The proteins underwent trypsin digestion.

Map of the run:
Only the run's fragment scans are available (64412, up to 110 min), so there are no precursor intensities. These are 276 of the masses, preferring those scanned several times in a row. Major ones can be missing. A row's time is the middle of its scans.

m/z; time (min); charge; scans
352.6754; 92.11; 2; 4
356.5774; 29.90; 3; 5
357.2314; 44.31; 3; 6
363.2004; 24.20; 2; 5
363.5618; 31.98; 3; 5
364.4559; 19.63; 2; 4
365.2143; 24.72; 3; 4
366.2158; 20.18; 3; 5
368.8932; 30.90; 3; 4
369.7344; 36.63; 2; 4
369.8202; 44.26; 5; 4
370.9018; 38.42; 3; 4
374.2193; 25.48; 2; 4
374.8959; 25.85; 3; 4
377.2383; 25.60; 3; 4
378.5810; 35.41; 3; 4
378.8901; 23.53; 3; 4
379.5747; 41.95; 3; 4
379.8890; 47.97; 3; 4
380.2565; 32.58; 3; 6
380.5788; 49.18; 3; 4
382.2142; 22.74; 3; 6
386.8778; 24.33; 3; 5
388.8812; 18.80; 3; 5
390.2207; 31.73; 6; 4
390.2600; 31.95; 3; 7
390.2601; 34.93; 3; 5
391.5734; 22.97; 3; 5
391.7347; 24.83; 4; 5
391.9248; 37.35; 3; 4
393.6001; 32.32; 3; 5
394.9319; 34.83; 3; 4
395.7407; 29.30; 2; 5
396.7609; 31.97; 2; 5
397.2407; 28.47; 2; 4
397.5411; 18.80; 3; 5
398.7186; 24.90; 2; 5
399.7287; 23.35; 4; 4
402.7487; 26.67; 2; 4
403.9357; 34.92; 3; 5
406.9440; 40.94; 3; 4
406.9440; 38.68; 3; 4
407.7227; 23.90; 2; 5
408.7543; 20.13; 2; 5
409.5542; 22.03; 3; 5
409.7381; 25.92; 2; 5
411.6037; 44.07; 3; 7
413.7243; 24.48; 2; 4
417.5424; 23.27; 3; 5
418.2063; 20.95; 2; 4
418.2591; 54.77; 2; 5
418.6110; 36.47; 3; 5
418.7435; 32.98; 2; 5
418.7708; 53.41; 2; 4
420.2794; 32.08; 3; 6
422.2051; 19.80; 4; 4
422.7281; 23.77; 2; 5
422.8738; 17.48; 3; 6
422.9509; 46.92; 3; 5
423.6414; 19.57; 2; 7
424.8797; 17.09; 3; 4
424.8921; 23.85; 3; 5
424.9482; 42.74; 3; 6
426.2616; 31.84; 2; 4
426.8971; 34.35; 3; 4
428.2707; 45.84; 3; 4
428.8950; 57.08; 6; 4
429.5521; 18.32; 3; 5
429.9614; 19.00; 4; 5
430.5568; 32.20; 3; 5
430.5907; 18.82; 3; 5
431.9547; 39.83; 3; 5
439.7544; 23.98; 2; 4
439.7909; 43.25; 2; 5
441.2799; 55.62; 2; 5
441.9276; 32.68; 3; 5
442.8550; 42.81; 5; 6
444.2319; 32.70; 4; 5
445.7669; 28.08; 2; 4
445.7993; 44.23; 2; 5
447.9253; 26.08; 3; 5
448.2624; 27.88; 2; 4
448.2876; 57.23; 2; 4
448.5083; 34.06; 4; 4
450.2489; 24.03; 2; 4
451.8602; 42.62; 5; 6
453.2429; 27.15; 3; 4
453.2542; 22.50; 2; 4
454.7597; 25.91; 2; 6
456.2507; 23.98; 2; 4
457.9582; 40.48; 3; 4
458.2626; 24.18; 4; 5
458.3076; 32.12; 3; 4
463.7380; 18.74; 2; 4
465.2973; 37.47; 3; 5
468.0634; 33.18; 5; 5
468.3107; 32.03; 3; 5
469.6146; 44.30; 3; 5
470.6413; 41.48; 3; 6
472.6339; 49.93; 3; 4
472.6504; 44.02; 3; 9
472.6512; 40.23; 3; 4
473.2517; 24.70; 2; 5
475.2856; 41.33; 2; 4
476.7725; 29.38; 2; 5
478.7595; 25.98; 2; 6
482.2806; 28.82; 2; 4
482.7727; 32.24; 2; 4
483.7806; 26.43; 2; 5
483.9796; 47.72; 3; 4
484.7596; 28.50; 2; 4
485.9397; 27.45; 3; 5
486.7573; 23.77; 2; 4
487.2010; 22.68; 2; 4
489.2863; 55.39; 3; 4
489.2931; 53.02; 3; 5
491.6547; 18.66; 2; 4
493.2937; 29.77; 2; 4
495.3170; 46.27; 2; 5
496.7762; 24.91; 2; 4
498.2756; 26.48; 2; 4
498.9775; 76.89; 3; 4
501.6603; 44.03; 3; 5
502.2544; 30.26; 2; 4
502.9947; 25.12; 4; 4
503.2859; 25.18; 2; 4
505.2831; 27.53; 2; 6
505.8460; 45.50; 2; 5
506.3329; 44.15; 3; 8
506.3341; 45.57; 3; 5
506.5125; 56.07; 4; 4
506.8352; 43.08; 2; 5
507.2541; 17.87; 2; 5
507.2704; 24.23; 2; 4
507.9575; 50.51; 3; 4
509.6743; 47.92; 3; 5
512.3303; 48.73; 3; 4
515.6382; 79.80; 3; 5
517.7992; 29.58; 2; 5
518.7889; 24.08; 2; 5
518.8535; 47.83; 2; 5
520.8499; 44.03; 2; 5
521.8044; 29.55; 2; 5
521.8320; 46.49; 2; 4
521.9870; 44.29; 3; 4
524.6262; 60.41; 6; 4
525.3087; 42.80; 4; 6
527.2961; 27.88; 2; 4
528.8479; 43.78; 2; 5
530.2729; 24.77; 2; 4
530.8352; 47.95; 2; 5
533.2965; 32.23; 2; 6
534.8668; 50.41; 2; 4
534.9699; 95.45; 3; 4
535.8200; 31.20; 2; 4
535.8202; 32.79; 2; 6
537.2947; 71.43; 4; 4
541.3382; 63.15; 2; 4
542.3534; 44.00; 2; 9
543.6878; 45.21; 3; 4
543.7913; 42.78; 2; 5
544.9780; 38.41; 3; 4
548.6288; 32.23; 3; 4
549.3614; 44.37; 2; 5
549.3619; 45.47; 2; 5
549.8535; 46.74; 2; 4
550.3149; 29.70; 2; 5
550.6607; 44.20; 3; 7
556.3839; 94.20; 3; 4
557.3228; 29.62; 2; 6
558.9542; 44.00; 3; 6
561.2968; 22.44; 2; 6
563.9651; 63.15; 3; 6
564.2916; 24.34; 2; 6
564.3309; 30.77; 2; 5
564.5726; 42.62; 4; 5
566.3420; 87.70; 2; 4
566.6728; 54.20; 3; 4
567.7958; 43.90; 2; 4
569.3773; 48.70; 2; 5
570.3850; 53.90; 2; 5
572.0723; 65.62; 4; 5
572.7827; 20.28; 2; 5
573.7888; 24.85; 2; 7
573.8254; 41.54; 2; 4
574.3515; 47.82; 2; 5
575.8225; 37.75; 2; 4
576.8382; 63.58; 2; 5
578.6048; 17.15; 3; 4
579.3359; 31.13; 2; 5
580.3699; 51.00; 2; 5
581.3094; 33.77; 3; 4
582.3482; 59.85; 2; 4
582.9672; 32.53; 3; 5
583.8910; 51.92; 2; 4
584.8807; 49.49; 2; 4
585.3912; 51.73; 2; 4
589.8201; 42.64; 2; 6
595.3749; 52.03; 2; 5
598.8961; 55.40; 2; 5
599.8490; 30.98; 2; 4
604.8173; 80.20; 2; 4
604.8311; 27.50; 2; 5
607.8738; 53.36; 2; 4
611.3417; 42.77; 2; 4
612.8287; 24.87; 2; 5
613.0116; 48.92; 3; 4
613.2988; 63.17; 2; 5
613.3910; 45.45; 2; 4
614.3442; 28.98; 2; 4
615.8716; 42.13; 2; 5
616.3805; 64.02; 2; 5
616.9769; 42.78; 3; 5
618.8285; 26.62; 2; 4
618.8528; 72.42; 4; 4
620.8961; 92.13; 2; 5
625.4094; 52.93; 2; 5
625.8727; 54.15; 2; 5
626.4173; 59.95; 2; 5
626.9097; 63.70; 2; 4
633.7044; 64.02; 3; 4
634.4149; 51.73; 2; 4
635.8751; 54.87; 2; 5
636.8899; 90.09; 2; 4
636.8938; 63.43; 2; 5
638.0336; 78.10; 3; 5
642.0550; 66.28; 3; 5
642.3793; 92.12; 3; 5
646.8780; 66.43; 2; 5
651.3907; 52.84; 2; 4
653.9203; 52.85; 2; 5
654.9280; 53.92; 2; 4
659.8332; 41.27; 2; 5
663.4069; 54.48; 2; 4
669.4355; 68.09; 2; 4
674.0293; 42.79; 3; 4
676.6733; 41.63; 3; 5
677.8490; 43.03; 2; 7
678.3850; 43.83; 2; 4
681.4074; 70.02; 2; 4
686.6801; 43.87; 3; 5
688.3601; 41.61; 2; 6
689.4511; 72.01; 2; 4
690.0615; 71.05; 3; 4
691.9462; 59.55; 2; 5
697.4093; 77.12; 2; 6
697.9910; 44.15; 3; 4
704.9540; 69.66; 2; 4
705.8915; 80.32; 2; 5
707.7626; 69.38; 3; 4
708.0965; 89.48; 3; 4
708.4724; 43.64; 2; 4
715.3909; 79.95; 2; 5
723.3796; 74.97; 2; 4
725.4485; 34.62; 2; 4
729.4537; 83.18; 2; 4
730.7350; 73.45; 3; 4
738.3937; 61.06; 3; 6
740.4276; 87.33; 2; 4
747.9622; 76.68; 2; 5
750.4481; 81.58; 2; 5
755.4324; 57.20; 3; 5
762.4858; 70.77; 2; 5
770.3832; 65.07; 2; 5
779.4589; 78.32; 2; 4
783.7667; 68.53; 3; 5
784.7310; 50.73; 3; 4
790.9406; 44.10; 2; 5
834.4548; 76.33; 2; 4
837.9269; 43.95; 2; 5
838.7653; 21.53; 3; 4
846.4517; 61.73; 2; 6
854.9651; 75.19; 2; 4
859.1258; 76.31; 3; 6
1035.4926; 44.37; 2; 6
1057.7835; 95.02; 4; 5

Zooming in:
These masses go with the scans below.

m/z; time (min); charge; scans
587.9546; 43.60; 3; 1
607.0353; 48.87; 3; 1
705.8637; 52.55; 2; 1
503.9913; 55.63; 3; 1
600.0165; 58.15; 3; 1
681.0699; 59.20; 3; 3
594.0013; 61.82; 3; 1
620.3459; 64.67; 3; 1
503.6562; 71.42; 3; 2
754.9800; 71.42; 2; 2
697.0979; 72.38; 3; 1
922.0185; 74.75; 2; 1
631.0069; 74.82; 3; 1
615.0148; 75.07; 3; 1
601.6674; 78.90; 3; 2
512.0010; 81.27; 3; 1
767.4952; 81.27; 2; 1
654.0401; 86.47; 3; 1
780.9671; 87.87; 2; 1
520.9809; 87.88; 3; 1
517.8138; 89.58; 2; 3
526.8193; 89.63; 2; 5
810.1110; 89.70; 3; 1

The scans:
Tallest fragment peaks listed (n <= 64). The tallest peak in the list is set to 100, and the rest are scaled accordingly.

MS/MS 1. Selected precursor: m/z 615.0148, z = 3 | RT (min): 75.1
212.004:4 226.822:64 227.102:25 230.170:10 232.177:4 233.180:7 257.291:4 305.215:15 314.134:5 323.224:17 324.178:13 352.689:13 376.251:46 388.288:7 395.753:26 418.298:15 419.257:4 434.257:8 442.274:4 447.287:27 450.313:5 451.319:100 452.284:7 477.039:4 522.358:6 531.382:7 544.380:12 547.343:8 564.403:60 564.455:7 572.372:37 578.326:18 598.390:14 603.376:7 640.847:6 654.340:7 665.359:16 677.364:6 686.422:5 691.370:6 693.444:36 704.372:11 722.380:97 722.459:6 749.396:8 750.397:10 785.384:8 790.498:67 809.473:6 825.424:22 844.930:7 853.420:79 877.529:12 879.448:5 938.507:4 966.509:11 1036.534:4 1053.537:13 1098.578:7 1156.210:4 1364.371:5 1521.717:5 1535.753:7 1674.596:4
Top candidate: (+304.21)-AAMSGMLSPELK(+304.21) (confidence 0.99)
Fragment annotation:
y1 451.319
y2 564.403
y3 693.444
y4 790.498
y4(2+) 395.753
y5 877.529
b1 376.251
b2 447.287
b3 578.326
b4 665.359
b5 722.380
b6 853.420
b7 966.509
b8 1053.537
b5-18 704.372
a6 825.424
a7 938.507
int. PE 227.102
int. SPE 314.134
whole tag 305.215

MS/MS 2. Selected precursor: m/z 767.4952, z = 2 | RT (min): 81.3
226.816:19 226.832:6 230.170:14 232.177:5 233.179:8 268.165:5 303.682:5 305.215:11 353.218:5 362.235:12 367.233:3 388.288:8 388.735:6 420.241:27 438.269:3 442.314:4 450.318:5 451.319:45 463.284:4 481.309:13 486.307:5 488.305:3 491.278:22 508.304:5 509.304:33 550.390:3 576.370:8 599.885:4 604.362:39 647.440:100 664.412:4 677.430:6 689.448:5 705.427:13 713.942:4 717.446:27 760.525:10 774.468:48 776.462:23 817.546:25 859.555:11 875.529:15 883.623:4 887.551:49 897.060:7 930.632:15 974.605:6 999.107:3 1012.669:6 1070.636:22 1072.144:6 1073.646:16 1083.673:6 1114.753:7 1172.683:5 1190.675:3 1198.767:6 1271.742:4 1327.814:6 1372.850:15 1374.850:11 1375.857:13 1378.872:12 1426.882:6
Top candidate: (+304.21)-DALLGLPVK(+304.21) (confidence 0.99)
Fragment annotation:
y1 451.319
y2 550.390
y3 647.440
y4 760.525
y5 817.546
y6 930.632
y8 1114.753
b1 420.241
b2 491.278
b3 604.362
b4 717.446
b5 774.468
b6 887.551
b8 1083.673
a2 463.284
a3 576.370
a4 689.448
a6 859.555
int. GLP 268.165
int. GLPV 367.233
whole tag 305.215
Another precursor seems to contribute: (+304.21)-GFPVAVVESVEK(+304.21)K(+304.21), 3+, precursor 767.80. Ions: b2 509.304, b4 705.427, b5 776.462, b6 875.529, y2 883.623, b7 974.605, y3 1012.669, b9 1190.675, y5 1198.767, y6 1327.814, y7 1426.882

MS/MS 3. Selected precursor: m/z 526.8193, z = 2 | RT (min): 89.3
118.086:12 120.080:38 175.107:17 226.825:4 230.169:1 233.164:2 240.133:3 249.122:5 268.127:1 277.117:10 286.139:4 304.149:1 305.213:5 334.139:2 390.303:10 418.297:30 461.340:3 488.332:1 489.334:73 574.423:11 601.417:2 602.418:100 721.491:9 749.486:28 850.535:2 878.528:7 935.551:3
Top candidate: (+304.21)-IALFEGV (confidence 0.99)
Fragment annotation:
y1 118.086
y2 175.107
y3 304.149
b1 418.297
b2 489.334
b3 602.418
b4 749.486
b5 878.528
b6 935.551
y3-18 286.139
a1 390.303
a2 461.340
a3 574.423
a4 721.491
a5 850.535
int. FE-28 249.122
int. FE 277.117
int. FEG 334.139
imm F 120.080
whole tag 305.213

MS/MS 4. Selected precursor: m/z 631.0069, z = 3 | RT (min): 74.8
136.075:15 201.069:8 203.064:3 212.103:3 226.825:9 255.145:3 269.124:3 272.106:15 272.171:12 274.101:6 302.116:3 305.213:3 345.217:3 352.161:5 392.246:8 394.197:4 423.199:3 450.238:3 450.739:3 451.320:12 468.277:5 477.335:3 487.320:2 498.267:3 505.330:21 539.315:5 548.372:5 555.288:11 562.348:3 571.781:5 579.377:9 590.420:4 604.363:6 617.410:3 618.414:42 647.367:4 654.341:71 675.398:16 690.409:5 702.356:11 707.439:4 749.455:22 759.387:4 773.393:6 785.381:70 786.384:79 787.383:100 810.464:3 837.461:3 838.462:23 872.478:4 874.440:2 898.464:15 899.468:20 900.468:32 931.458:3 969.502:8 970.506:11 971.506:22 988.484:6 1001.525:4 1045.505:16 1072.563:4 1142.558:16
Top candidate: none found
Several fragments fit a peptide of similar m/z: (+304.21)-ALDAYYALQQK(+304.21), 3+, precursor 631.36. Ions: y1 451.320, y2 579.377, b3 604.363, b4 675.398, y3 707.439, b5 838.462, b6 1001.525, b7 1072.563

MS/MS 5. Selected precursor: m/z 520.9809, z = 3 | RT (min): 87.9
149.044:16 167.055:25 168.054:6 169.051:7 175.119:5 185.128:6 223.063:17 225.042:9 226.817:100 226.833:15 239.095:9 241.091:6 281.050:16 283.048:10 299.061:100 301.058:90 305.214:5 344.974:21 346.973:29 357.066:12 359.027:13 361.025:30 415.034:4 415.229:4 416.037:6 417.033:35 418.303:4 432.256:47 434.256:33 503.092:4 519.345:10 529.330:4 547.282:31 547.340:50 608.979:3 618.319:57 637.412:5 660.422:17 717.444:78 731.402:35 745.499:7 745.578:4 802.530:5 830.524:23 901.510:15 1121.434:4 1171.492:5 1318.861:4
Top candidate: (+304.21)-ELIGLLADSGIR (confidence 0.99)
Fragment annotation:
y1 175.119
y4 432.256
y5 547.282
y6 618.319
y7 731.402
y9 901.510
b1 434.256
b2 547.340
b3 660.422
b4 717.444
b5 830.524
y4-17 415.229
b2-18 529.330
a2 519.345
a5 802.530
whole tag 305.214

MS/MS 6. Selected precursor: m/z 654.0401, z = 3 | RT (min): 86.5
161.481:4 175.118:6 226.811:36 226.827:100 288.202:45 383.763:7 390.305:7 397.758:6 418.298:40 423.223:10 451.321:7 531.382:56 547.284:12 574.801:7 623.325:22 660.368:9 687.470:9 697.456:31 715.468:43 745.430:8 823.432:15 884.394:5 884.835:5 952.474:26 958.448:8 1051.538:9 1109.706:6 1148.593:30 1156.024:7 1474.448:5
Top candidate: (+304.21)-LLPSPPVEYLSGDIR (confidence 0.99)
Fragment annotation:
y1 175.118
y2 288.202
y5 547.284
y6 660.368
y7 823.432
y8 952.474
y9 1051.538
y10 1148.593
y10(2+) 574.801
y11(2+) 623.325
b1 418.298
b2 531.382
b4 715.468
b4-18 697.456
a1 390.305
a4 687.470
int. PPVE 423.223

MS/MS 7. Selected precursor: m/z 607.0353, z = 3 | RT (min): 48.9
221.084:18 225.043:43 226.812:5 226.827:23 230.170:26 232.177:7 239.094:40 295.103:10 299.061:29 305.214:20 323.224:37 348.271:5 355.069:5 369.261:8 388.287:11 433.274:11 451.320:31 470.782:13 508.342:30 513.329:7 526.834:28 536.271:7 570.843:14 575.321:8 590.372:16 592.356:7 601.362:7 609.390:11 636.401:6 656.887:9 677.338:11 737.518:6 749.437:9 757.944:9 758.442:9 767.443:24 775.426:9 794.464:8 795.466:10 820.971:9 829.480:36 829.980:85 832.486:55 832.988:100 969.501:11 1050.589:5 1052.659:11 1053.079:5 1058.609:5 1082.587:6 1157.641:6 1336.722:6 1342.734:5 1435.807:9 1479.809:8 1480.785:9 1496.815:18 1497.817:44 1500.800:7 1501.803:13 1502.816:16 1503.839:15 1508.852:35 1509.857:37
Top candidate: (+304.21)-K(+304.21)ISDMQGK(+304.21) (confidence 0.99)
Fragment annotation:
y1 451.320
y2 508.342
y3 636.401
y4 767.443
y6 969.501
y7 1082.587
b1 737.518
b1(2+) 369.261
b4 1052.659
b4(2+) 526.834
b5(2+) 592.356
precursor-17(3+) 601.362
whole tag 305.214

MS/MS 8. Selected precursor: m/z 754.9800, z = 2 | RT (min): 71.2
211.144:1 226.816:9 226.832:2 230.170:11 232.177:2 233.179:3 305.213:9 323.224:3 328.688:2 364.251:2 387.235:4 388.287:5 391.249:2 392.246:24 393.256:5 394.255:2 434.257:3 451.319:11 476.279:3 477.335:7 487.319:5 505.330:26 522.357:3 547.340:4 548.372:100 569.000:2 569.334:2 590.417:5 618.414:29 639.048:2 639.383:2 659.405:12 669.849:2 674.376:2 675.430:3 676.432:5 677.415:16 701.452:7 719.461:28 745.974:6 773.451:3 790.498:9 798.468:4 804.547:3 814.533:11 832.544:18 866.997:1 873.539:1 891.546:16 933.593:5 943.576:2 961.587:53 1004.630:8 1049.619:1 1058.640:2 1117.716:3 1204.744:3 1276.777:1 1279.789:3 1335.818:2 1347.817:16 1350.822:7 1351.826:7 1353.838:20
Top candidate: (+304.21)-SIITLEPK(+304.21) (confidence 0.99)
Fragment annotation:
y1 451.319
y2 548.372
y3 677.415
y4 790.498
y5 891.546
y6 1004.630
y7 1117.716
b1 392.246
b2 505.330
b3 618.414
b4 719.461
b5 832.544
b6 961.587
b7 1058.640
y3-18 659.405
y4-17(2+) 387.235
y5-18 873.539
b2-18 487.319
b4-18 701.452
b5-18 814.533
b6-18 943.576
a1 364.251
a2 477.335
a3 590.417
a5 804.547
a6 933.593
precursor-18(2+) 745.974
whole tag 305.213

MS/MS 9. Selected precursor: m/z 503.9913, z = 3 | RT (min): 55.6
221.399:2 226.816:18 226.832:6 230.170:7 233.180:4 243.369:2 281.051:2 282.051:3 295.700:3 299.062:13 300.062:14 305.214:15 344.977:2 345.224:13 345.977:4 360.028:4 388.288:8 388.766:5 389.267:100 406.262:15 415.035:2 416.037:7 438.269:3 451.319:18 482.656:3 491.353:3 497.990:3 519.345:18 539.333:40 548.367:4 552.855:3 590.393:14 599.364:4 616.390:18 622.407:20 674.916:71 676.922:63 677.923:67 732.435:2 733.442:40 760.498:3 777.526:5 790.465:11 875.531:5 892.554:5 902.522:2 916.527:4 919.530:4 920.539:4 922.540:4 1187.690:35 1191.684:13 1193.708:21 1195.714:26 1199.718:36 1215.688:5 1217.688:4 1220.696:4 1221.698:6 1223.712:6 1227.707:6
Top candidate: (+304.21)-TLVDGIRK(+304.21) (confidence 0.99)
Fragment annotation:
y1 451.319
y4 777.526
y4(2+) 389.267
y5 892.554
y7(2+) 552.855
b1 406.262
b2 519.345
b4 733.442
b5 790.465
y2-17 590.393
y2-17(2+) 295.700
y4-17 760.498
y5-17 875.531
y5-17(2+) 438.269
a2 491.353
precursor-18(3+) 497.990
whole tag 305.214

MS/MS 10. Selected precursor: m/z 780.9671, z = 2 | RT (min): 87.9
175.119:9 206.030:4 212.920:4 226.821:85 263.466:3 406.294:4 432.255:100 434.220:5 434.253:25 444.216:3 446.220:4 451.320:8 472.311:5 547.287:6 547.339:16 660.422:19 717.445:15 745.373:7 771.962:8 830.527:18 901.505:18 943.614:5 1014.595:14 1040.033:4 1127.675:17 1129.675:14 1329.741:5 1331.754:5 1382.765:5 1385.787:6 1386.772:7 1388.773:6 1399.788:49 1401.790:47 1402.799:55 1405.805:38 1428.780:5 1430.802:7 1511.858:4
Same neutral mass as scan 5, at another charge and at about the same time. Shared peaks include scan 5's b2, b3, b4, b5, y1, y4, y5 and y9.
Top candidate: (+304.21)-ELIGLLADSGIR (confidence 0.99)
Fragment annotation:
y1 175.119
y4 432.255
y5 547.287
y9 901.505
y10 1014.595
y11 1127.675
b1 434.253
b2 547.339
b3 660.422
b4 717.445
b5 830.527
b6 943.614
b8 1129.675
precursor-18(2+) 771.962

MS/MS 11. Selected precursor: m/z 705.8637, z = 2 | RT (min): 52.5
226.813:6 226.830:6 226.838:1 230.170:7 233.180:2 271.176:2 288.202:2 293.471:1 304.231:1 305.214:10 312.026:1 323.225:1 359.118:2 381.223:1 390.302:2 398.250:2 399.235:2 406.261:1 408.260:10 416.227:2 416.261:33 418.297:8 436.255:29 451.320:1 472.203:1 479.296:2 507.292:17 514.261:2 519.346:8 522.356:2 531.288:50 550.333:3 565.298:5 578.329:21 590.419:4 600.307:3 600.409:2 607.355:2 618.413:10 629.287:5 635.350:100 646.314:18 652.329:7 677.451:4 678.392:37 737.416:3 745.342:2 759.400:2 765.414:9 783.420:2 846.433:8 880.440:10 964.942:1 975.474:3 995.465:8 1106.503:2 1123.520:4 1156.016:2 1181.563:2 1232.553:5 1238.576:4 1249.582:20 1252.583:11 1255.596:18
Top candidate: (+304.21)-MESIN(+0.98)DQIR (confidence 0.99)
Fragment annotation:
y2 288.202
y3 416.261
y4 531.288
y5 646.314
y6 759.400
y7 846.433
y8 975.474
b1 436.255
b2 565.298
b3 652.329
b4 765.414
b5 880.440
b6 995.465
b7 1123.520
y2-17 271.176
y3-18 398.250
y3-17 399.235
y4-17 514.261
y5-17 629.287
b7-17 1106.503
a1 408.260
a4 737.416
int. N(+0.98)DQ 359.118
int. IN(+0.98)DQ 472.203
whole tag 305.214

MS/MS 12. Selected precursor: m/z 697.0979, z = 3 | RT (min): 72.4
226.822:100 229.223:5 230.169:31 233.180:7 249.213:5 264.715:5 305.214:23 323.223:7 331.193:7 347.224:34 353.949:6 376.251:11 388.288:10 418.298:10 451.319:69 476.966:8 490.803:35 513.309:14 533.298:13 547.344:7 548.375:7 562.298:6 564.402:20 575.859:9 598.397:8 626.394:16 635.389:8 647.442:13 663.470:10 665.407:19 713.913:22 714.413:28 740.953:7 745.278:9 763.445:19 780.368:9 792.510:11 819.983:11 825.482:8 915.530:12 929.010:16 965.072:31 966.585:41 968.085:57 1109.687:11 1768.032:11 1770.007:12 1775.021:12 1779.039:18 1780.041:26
Top candidate: (+304.21)-AGK(+304.21)DLGFEVIK(+304.21) (confidence 0.99)
Fragment annotation:
y1 451.319
y2 564.402
y3 663.470
y4 792.510
y7 1109.687
b1 376.251
b4(2+) 490.803
b5(2+) 547.344
b6(2+) 575.859
b8(2+) 713.913
b9(2+) 763.445
b10(2+) 819.983
whole tag 305.214
b8(2+) iso1 714.413

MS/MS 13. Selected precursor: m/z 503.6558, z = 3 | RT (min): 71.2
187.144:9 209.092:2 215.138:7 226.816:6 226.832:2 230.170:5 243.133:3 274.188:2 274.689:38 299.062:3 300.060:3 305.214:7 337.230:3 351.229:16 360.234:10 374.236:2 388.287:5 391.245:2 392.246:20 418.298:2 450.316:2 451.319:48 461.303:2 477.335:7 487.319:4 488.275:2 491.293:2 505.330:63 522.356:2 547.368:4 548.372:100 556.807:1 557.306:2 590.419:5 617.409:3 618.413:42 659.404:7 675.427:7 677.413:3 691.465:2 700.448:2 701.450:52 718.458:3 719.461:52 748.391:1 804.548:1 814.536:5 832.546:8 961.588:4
The same neutral mass as scan 8, in a different charge state and at about the same time. Shared peaks include that scan's b2, b3, b4, b5, b6, y1, y2 and y3.
Top candidate: (+304.21)-SIITLEPK(+304.21) (confidence 0.99)
Fragment annotation:
y1 451.319
y2 548.372
y2(2+) 274.689
y3 677.413
b1 392.246
b2 505.330
b3 618.413
b4 719.461
b5 832.546
b6 961.588
y3-18 659.404
b2-18 487.319
b4-18 701.450
b5-18 814.536
a2 477.335
a3 590.419
a4 691.465
a5 804.548
int. IT-28 187.144
int. IT 215.138
int. LE 243.133
whole tag 305.214

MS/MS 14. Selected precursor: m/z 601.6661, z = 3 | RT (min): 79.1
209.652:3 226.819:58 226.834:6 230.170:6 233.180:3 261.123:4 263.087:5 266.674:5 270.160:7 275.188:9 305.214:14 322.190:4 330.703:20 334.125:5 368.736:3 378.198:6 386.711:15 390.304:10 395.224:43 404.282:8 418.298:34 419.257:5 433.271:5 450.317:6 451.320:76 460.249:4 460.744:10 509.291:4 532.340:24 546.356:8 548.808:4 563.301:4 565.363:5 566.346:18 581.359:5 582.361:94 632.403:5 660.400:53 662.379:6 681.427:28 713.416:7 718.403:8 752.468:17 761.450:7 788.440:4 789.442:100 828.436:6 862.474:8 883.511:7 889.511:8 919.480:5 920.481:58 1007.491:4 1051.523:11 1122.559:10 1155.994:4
Top candidate: (+304.21)-LNQEMMAVMK(+304.21) (confidence 0.99)
Fragment annotation:
y1 451.320
y2 582.361
y3 681.427
y4 752.468
y5 883.511
b1 418.298
b2 532.340
b3 660.400
b4 789.442
b5 920.481
b6 1051.523
b7 1122.559
a1 390.304
a3 632.403
a4 761.450
int. MM 263.087
int. MMA 334.125
whole tag 305.214

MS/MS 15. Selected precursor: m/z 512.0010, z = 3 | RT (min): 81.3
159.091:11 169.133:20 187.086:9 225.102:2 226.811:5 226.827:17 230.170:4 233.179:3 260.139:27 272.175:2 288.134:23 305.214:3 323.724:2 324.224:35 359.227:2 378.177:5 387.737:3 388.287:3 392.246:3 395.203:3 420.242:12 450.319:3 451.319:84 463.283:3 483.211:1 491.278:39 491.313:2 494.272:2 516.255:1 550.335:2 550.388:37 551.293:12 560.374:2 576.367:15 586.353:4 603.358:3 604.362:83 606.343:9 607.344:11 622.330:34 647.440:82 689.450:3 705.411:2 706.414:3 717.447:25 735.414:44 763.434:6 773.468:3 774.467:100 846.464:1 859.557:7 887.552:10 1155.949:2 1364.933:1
The same neutral mass as scan 2, in a different charge state and at about the same time. Shared peaks include scan 2's b2, b3, b4, b5, b6, y1, y2 and y3.
Top candidate: (+304.21)-DALLGLPVK(+304.21) (confidence 0.99)
Fragment annotation:
y1 451.319
y2 550.388
y3 647.440
y3(2+) 324.224
b1 420.242
b2 491.278
b3 604.362
b4 717.447
b5 774.467
b6 887.552
b3-18 586.353
a1 392.246
a2 463.283
a3 576.367
a4 689.450
a6 859.557
whole tag 305.214

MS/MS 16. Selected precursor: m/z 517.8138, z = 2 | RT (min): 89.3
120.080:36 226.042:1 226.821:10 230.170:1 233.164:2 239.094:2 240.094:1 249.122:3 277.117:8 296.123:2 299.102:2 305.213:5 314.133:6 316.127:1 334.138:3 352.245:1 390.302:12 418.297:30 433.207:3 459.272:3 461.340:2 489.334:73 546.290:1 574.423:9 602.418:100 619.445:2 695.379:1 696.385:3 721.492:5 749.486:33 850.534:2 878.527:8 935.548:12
Top candidate: none found

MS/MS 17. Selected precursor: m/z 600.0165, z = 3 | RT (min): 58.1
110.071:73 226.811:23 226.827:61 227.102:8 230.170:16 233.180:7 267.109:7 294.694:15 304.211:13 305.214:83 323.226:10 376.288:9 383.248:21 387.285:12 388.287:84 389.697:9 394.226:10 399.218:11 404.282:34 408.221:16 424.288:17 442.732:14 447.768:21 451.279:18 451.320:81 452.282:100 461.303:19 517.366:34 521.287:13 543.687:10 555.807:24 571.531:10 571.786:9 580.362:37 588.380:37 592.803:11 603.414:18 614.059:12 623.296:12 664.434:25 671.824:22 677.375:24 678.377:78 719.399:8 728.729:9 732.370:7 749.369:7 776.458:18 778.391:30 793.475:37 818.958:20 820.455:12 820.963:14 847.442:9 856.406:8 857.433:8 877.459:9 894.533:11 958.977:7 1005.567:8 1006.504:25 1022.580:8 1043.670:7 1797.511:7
Top candidate: (+304.21)-VIFETQSTHK(+304.21) (confidence 0.99)
Fragment annotation:
y1 451.320
y2 588.380
y2(2+) 294.694
y4 776.458
y6 1005.567
b1 404.282
b2 517.366
b3 664.434
b4 793.475
b5 894.533
b6 1022.580
a1 376.288
imm H 110.071
whole tag 305.214

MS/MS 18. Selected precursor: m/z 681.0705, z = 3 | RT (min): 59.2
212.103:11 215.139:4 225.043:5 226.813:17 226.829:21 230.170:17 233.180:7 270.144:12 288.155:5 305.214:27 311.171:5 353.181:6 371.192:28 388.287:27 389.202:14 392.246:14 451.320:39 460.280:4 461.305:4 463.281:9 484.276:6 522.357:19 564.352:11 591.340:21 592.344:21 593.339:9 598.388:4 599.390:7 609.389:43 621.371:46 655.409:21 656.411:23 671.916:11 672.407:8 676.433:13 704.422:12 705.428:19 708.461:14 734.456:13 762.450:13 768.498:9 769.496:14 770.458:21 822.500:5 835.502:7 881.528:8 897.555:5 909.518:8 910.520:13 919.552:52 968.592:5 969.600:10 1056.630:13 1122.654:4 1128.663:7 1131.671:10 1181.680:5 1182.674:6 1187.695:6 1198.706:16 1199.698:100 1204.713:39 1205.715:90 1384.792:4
Top candidate: SSLTIGMK(+304.21)PNVSAK(+304.21) (confidence 0.99)
Fragment annotation:
y1 451.320
y2 522.357
y3 609.389
y4 708.461
y5 822.500
y6 919.552
y6(2+) 460.280
y7(2+) 676.433
y9(2+) 770.458
b3 288.155
b4 389.202
b8 1122.654
b3-18 270.144
b4-18 371.192
b5-18 484.276
int. PNV 311.171
int. GMK(+304.21) 621.371
int. IGMK(+304.21) 734.456
whole tag 305.214

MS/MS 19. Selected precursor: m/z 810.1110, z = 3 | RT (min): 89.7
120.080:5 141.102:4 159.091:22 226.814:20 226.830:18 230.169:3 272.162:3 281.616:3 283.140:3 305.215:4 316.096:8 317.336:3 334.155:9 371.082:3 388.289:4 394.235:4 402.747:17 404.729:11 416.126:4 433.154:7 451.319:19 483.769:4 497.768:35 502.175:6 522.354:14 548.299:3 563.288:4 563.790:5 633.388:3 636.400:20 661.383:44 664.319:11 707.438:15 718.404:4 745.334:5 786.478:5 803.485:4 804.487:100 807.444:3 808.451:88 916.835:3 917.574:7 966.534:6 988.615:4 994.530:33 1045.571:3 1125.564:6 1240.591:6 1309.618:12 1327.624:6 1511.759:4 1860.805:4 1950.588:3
Top candidate: (+304.21)-EGGIFWMDSLAIPANAK(+304.21) (confidence 0.99)
Fragment annotation:
y1 451.319
y2 522.354
y3 636.400
y4 707.438
y5 804.487
y5(2+) 402.747
y6 917.574
y7 988.615
b3 548.299
b4 661.383
b5 808.451
b6 994.530
b7 1125.564
b8 1240.591
b9 1327.624
b11 1511.759
y5-17(2+) 394.235
b9-18 1309.618
a4 633.388
a6 966.534
int. SLA 272.162
int. PAN 283.140
int. FW 334.155
int. WMD 433.154
imm F 120.080
imm W 159.091
whole tag 305.215

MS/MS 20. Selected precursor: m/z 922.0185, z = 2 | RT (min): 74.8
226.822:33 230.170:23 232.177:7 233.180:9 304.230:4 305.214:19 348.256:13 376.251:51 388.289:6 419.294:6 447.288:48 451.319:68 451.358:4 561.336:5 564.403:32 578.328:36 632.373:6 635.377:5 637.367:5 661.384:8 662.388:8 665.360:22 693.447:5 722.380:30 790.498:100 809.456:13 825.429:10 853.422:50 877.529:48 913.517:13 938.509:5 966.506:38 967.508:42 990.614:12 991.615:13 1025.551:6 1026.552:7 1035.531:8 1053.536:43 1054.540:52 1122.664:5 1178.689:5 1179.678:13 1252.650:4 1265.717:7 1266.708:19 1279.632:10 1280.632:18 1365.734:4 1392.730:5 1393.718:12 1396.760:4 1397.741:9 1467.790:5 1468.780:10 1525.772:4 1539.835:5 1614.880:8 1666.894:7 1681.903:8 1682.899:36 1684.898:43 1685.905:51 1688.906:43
Same neutral mass as scan 1, in a different charge state and at about the same time. The peaks in common include that scan's b6, b7, b8, y1, y2, y3, y4 and y5.
Top candidate: (+304.21)-AAMSGMLSPELK(+304.21) (confidence 0.99)
Fragment annotation:
y1 451.319
y2 564.403
y3 693.447
y4 790.498
y5 877.529
y6 990.614
y7(2+) 561.336
y9 1265.717
y10 1396.760
y11 1467.790
b1 376.251
b2 447.288
b3 578.328
b4 665.360
b5 722.380
b6 853.422
b7 966.506
b8 1053.536
b10 1279.632
b8-18 1035.531
a1 348.256
a2 419.294
a4 637.367
a6 825.429
a7 938.509
whole tag 305.214
b7 iso1 967.508
y6 iso1 991.615
b8 iso1 1054.540

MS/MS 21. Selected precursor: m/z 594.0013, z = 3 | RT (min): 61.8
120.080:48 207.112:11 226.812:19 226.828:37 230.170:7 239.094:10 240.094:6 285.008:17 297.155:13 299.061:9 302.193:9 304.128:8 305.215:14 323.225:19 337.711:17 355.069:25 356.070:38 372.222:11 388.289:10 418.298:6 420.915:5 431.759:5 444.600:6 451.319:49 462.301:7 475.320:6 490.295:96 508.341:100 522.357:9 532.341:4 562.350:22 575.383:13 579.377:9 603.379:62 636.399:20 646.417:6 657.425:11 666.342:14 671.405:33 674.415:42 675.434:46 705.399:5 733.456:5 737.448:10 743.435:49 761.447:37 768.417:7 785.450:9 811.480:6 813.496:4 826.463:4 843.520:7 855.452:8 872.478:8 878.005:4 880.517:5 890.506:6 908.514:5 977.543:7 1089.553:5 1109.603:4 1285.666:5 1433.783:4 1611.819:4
Top candidate: (+304.21)-GQIASFSNYGK(+304.21) (confidence 0.99)
Fragment annotation:
y1 451.319
y2 508.341
y3 671.405
y4 785.450
y5 872.478
b2 490.295
b3 603.379
b4 674.415
b5 761.447
b6 908.514
y4-17 768.417
y5-17 855.452
y7-17 1089.553
b5-18 743.435
b6-18 890.506
b7-18 977.543
a2 462.301
a3 575.383
a4 646.417
a5 733.456
a6 880.517
imm F 120.080
whole tag 305.215
Another precursor seems to contribute: (+304.21)-GISLPAQATGGAK(+304.21), 3+, precursor 593.69. Ions: b2 475.320, y2 522.357, b3 562.350, y3 579.377, y4 636.399, b4 675.434, y5 737.448, b6 843.520

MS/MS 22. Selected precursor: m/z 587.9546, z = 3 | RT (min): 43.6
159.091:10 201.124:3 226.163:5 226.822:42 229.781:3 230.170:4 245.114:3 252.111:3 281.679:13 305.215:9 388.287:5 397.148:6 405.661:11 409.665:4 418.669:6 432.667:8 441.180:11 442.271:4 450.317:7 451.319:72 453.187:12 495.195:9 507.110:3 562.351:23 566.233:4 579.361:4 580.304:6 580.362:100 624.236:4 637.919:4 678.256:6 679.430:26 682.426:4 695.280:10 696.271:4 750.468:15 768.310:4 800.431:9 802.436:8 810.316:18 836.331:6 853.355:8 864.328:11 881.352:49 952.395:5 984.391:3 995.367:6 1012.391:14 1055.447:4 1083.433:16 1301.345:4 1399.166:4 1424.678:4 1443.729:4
Top candidate: WEHNQDAMAVEK(+304.21) (confidence 0.99)
Fragment annotation:
y1 451.319
y1(2+) 226.163
y2 580.362
y3 679.430
y4 750.468
b3 453.187
b6 810.316
b6(2+) 405.661
b7 881.352
b7(2+) 441.180
b8 1012.391
b9 1083.433
y2-18 562.351
y2-18(2+) 281.679
b5-17 678.256
b6-17(2+) 397.148
b7-17 864.328
b7-17(2+) 432.667
b8-17 995.367
a7 853.355
a8 984.391
int. HN 252.111
int. HNQD 495.195
imm W 159.091
whole tag 305.215

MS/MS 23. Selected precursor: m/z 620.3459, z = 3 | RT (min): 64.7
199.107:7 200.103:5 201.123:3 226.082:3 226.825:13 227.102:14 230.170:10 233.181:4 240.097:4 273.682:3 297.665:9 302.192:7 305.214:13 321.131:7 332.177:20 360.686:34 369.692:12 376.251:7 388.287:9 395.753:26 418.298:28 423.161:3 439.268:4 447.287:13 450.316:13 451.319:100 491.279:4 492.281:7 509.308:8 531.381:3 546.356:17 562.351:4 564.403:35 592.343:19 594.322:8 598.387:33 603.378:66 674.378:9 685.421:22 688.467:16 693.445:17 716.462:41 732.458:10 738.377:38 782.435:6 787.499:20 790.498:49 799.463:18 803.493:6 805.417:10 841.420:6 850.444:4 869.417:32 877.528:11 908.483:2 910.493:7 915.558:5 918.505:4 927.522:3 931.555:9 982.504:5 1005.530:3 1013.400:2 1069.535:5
Against scan 1, the neutral mass is about 15.99 Da heavier. The peaks in common include scan 1's b1, b2, y1, y2, y3, y4, y4(2+) and y5. Moved by the same mass: scan 1's b3 to 594.322, b5 to 738.377, b6 to 869.417, b7 to 982.504, b8 to 1069.535.
Top candidate: (+304.21)-AAM(+15.99)SGMLSPELK(+304.21) (confidence 0.99)
Fragment annotation:
y1 451.319
y2 564.403
y3 693.445
y4 790.498
y4(2+) 395.753
y5 877.528
y5(2+) 439.268
b1 376.251
b2 447.287
b3 594.322
b5 738.377
b6 869.417
b7 982.504
b8 1069.535
b5-64 674.378
b6-64 805.417
b7-64 918.505
b8-64 1005.530
a6 841.420
whole tag 305.214

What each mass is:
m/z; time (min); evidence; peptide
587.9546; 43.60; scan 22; WEHNQDAMAVEK(+304.21)
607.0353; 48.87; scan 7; (+304.21)-K(+304.21)ISDMQGK(+304.21)
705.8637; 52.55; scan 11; (+304.21)-MESIN(+0.98)DQIR
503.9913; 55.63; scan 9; (+304.21)-TLVDGIRK(+304.21)
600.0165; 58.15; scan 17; (+304.21)-VIFETQSTHK(+304.21)
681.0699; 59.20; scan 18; SSLTIGMK(+304.21)PNVSAK(+304.21)
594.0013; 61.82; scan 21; (+304.21)-GQIASFSNYGK(+304.21)
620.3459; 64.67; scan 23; (+304.21)-AAM(+15.99)SGMLSPELK(+304.21)
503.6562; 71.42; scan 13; (+304.21)-SIITLEPK(+304.21)
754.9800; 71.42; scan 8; (+304.21)-SIITLEPK(+304.21)
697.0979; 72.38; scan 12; (+304.21)-AGK(+304.21)DLGFEVIK(+304.21)
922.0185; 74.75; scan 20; (+304.21)-AAMSGMLSPELK(+304.21)
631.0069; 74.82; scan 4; unknown
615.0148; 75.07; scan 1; (+304.21)-AAMSGMLSPELK(+304.21)
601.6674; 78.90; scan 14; (+304.21)-LNQEMMAVMK(+304.21)
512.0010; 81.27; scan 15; (+304.21)-DALLGLPVK(+304.21)
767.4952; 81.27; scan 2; (+304.21)-DALLGLPVK(+304.21)
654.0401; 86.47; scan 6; (+304.21)-LLPSPPVEYLSGDIR
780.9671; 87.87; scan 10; (+304.21)-ELIGLLADSGIR
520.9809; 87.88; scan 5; (+304.21)-ELIGLLADSGIR
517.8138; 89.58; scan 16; unknown
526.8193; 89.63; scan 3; (+304.21)-IALFEGV
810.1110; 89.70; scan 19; (+304.21)-EGGIFWMDSLAIPANAK(+304.21)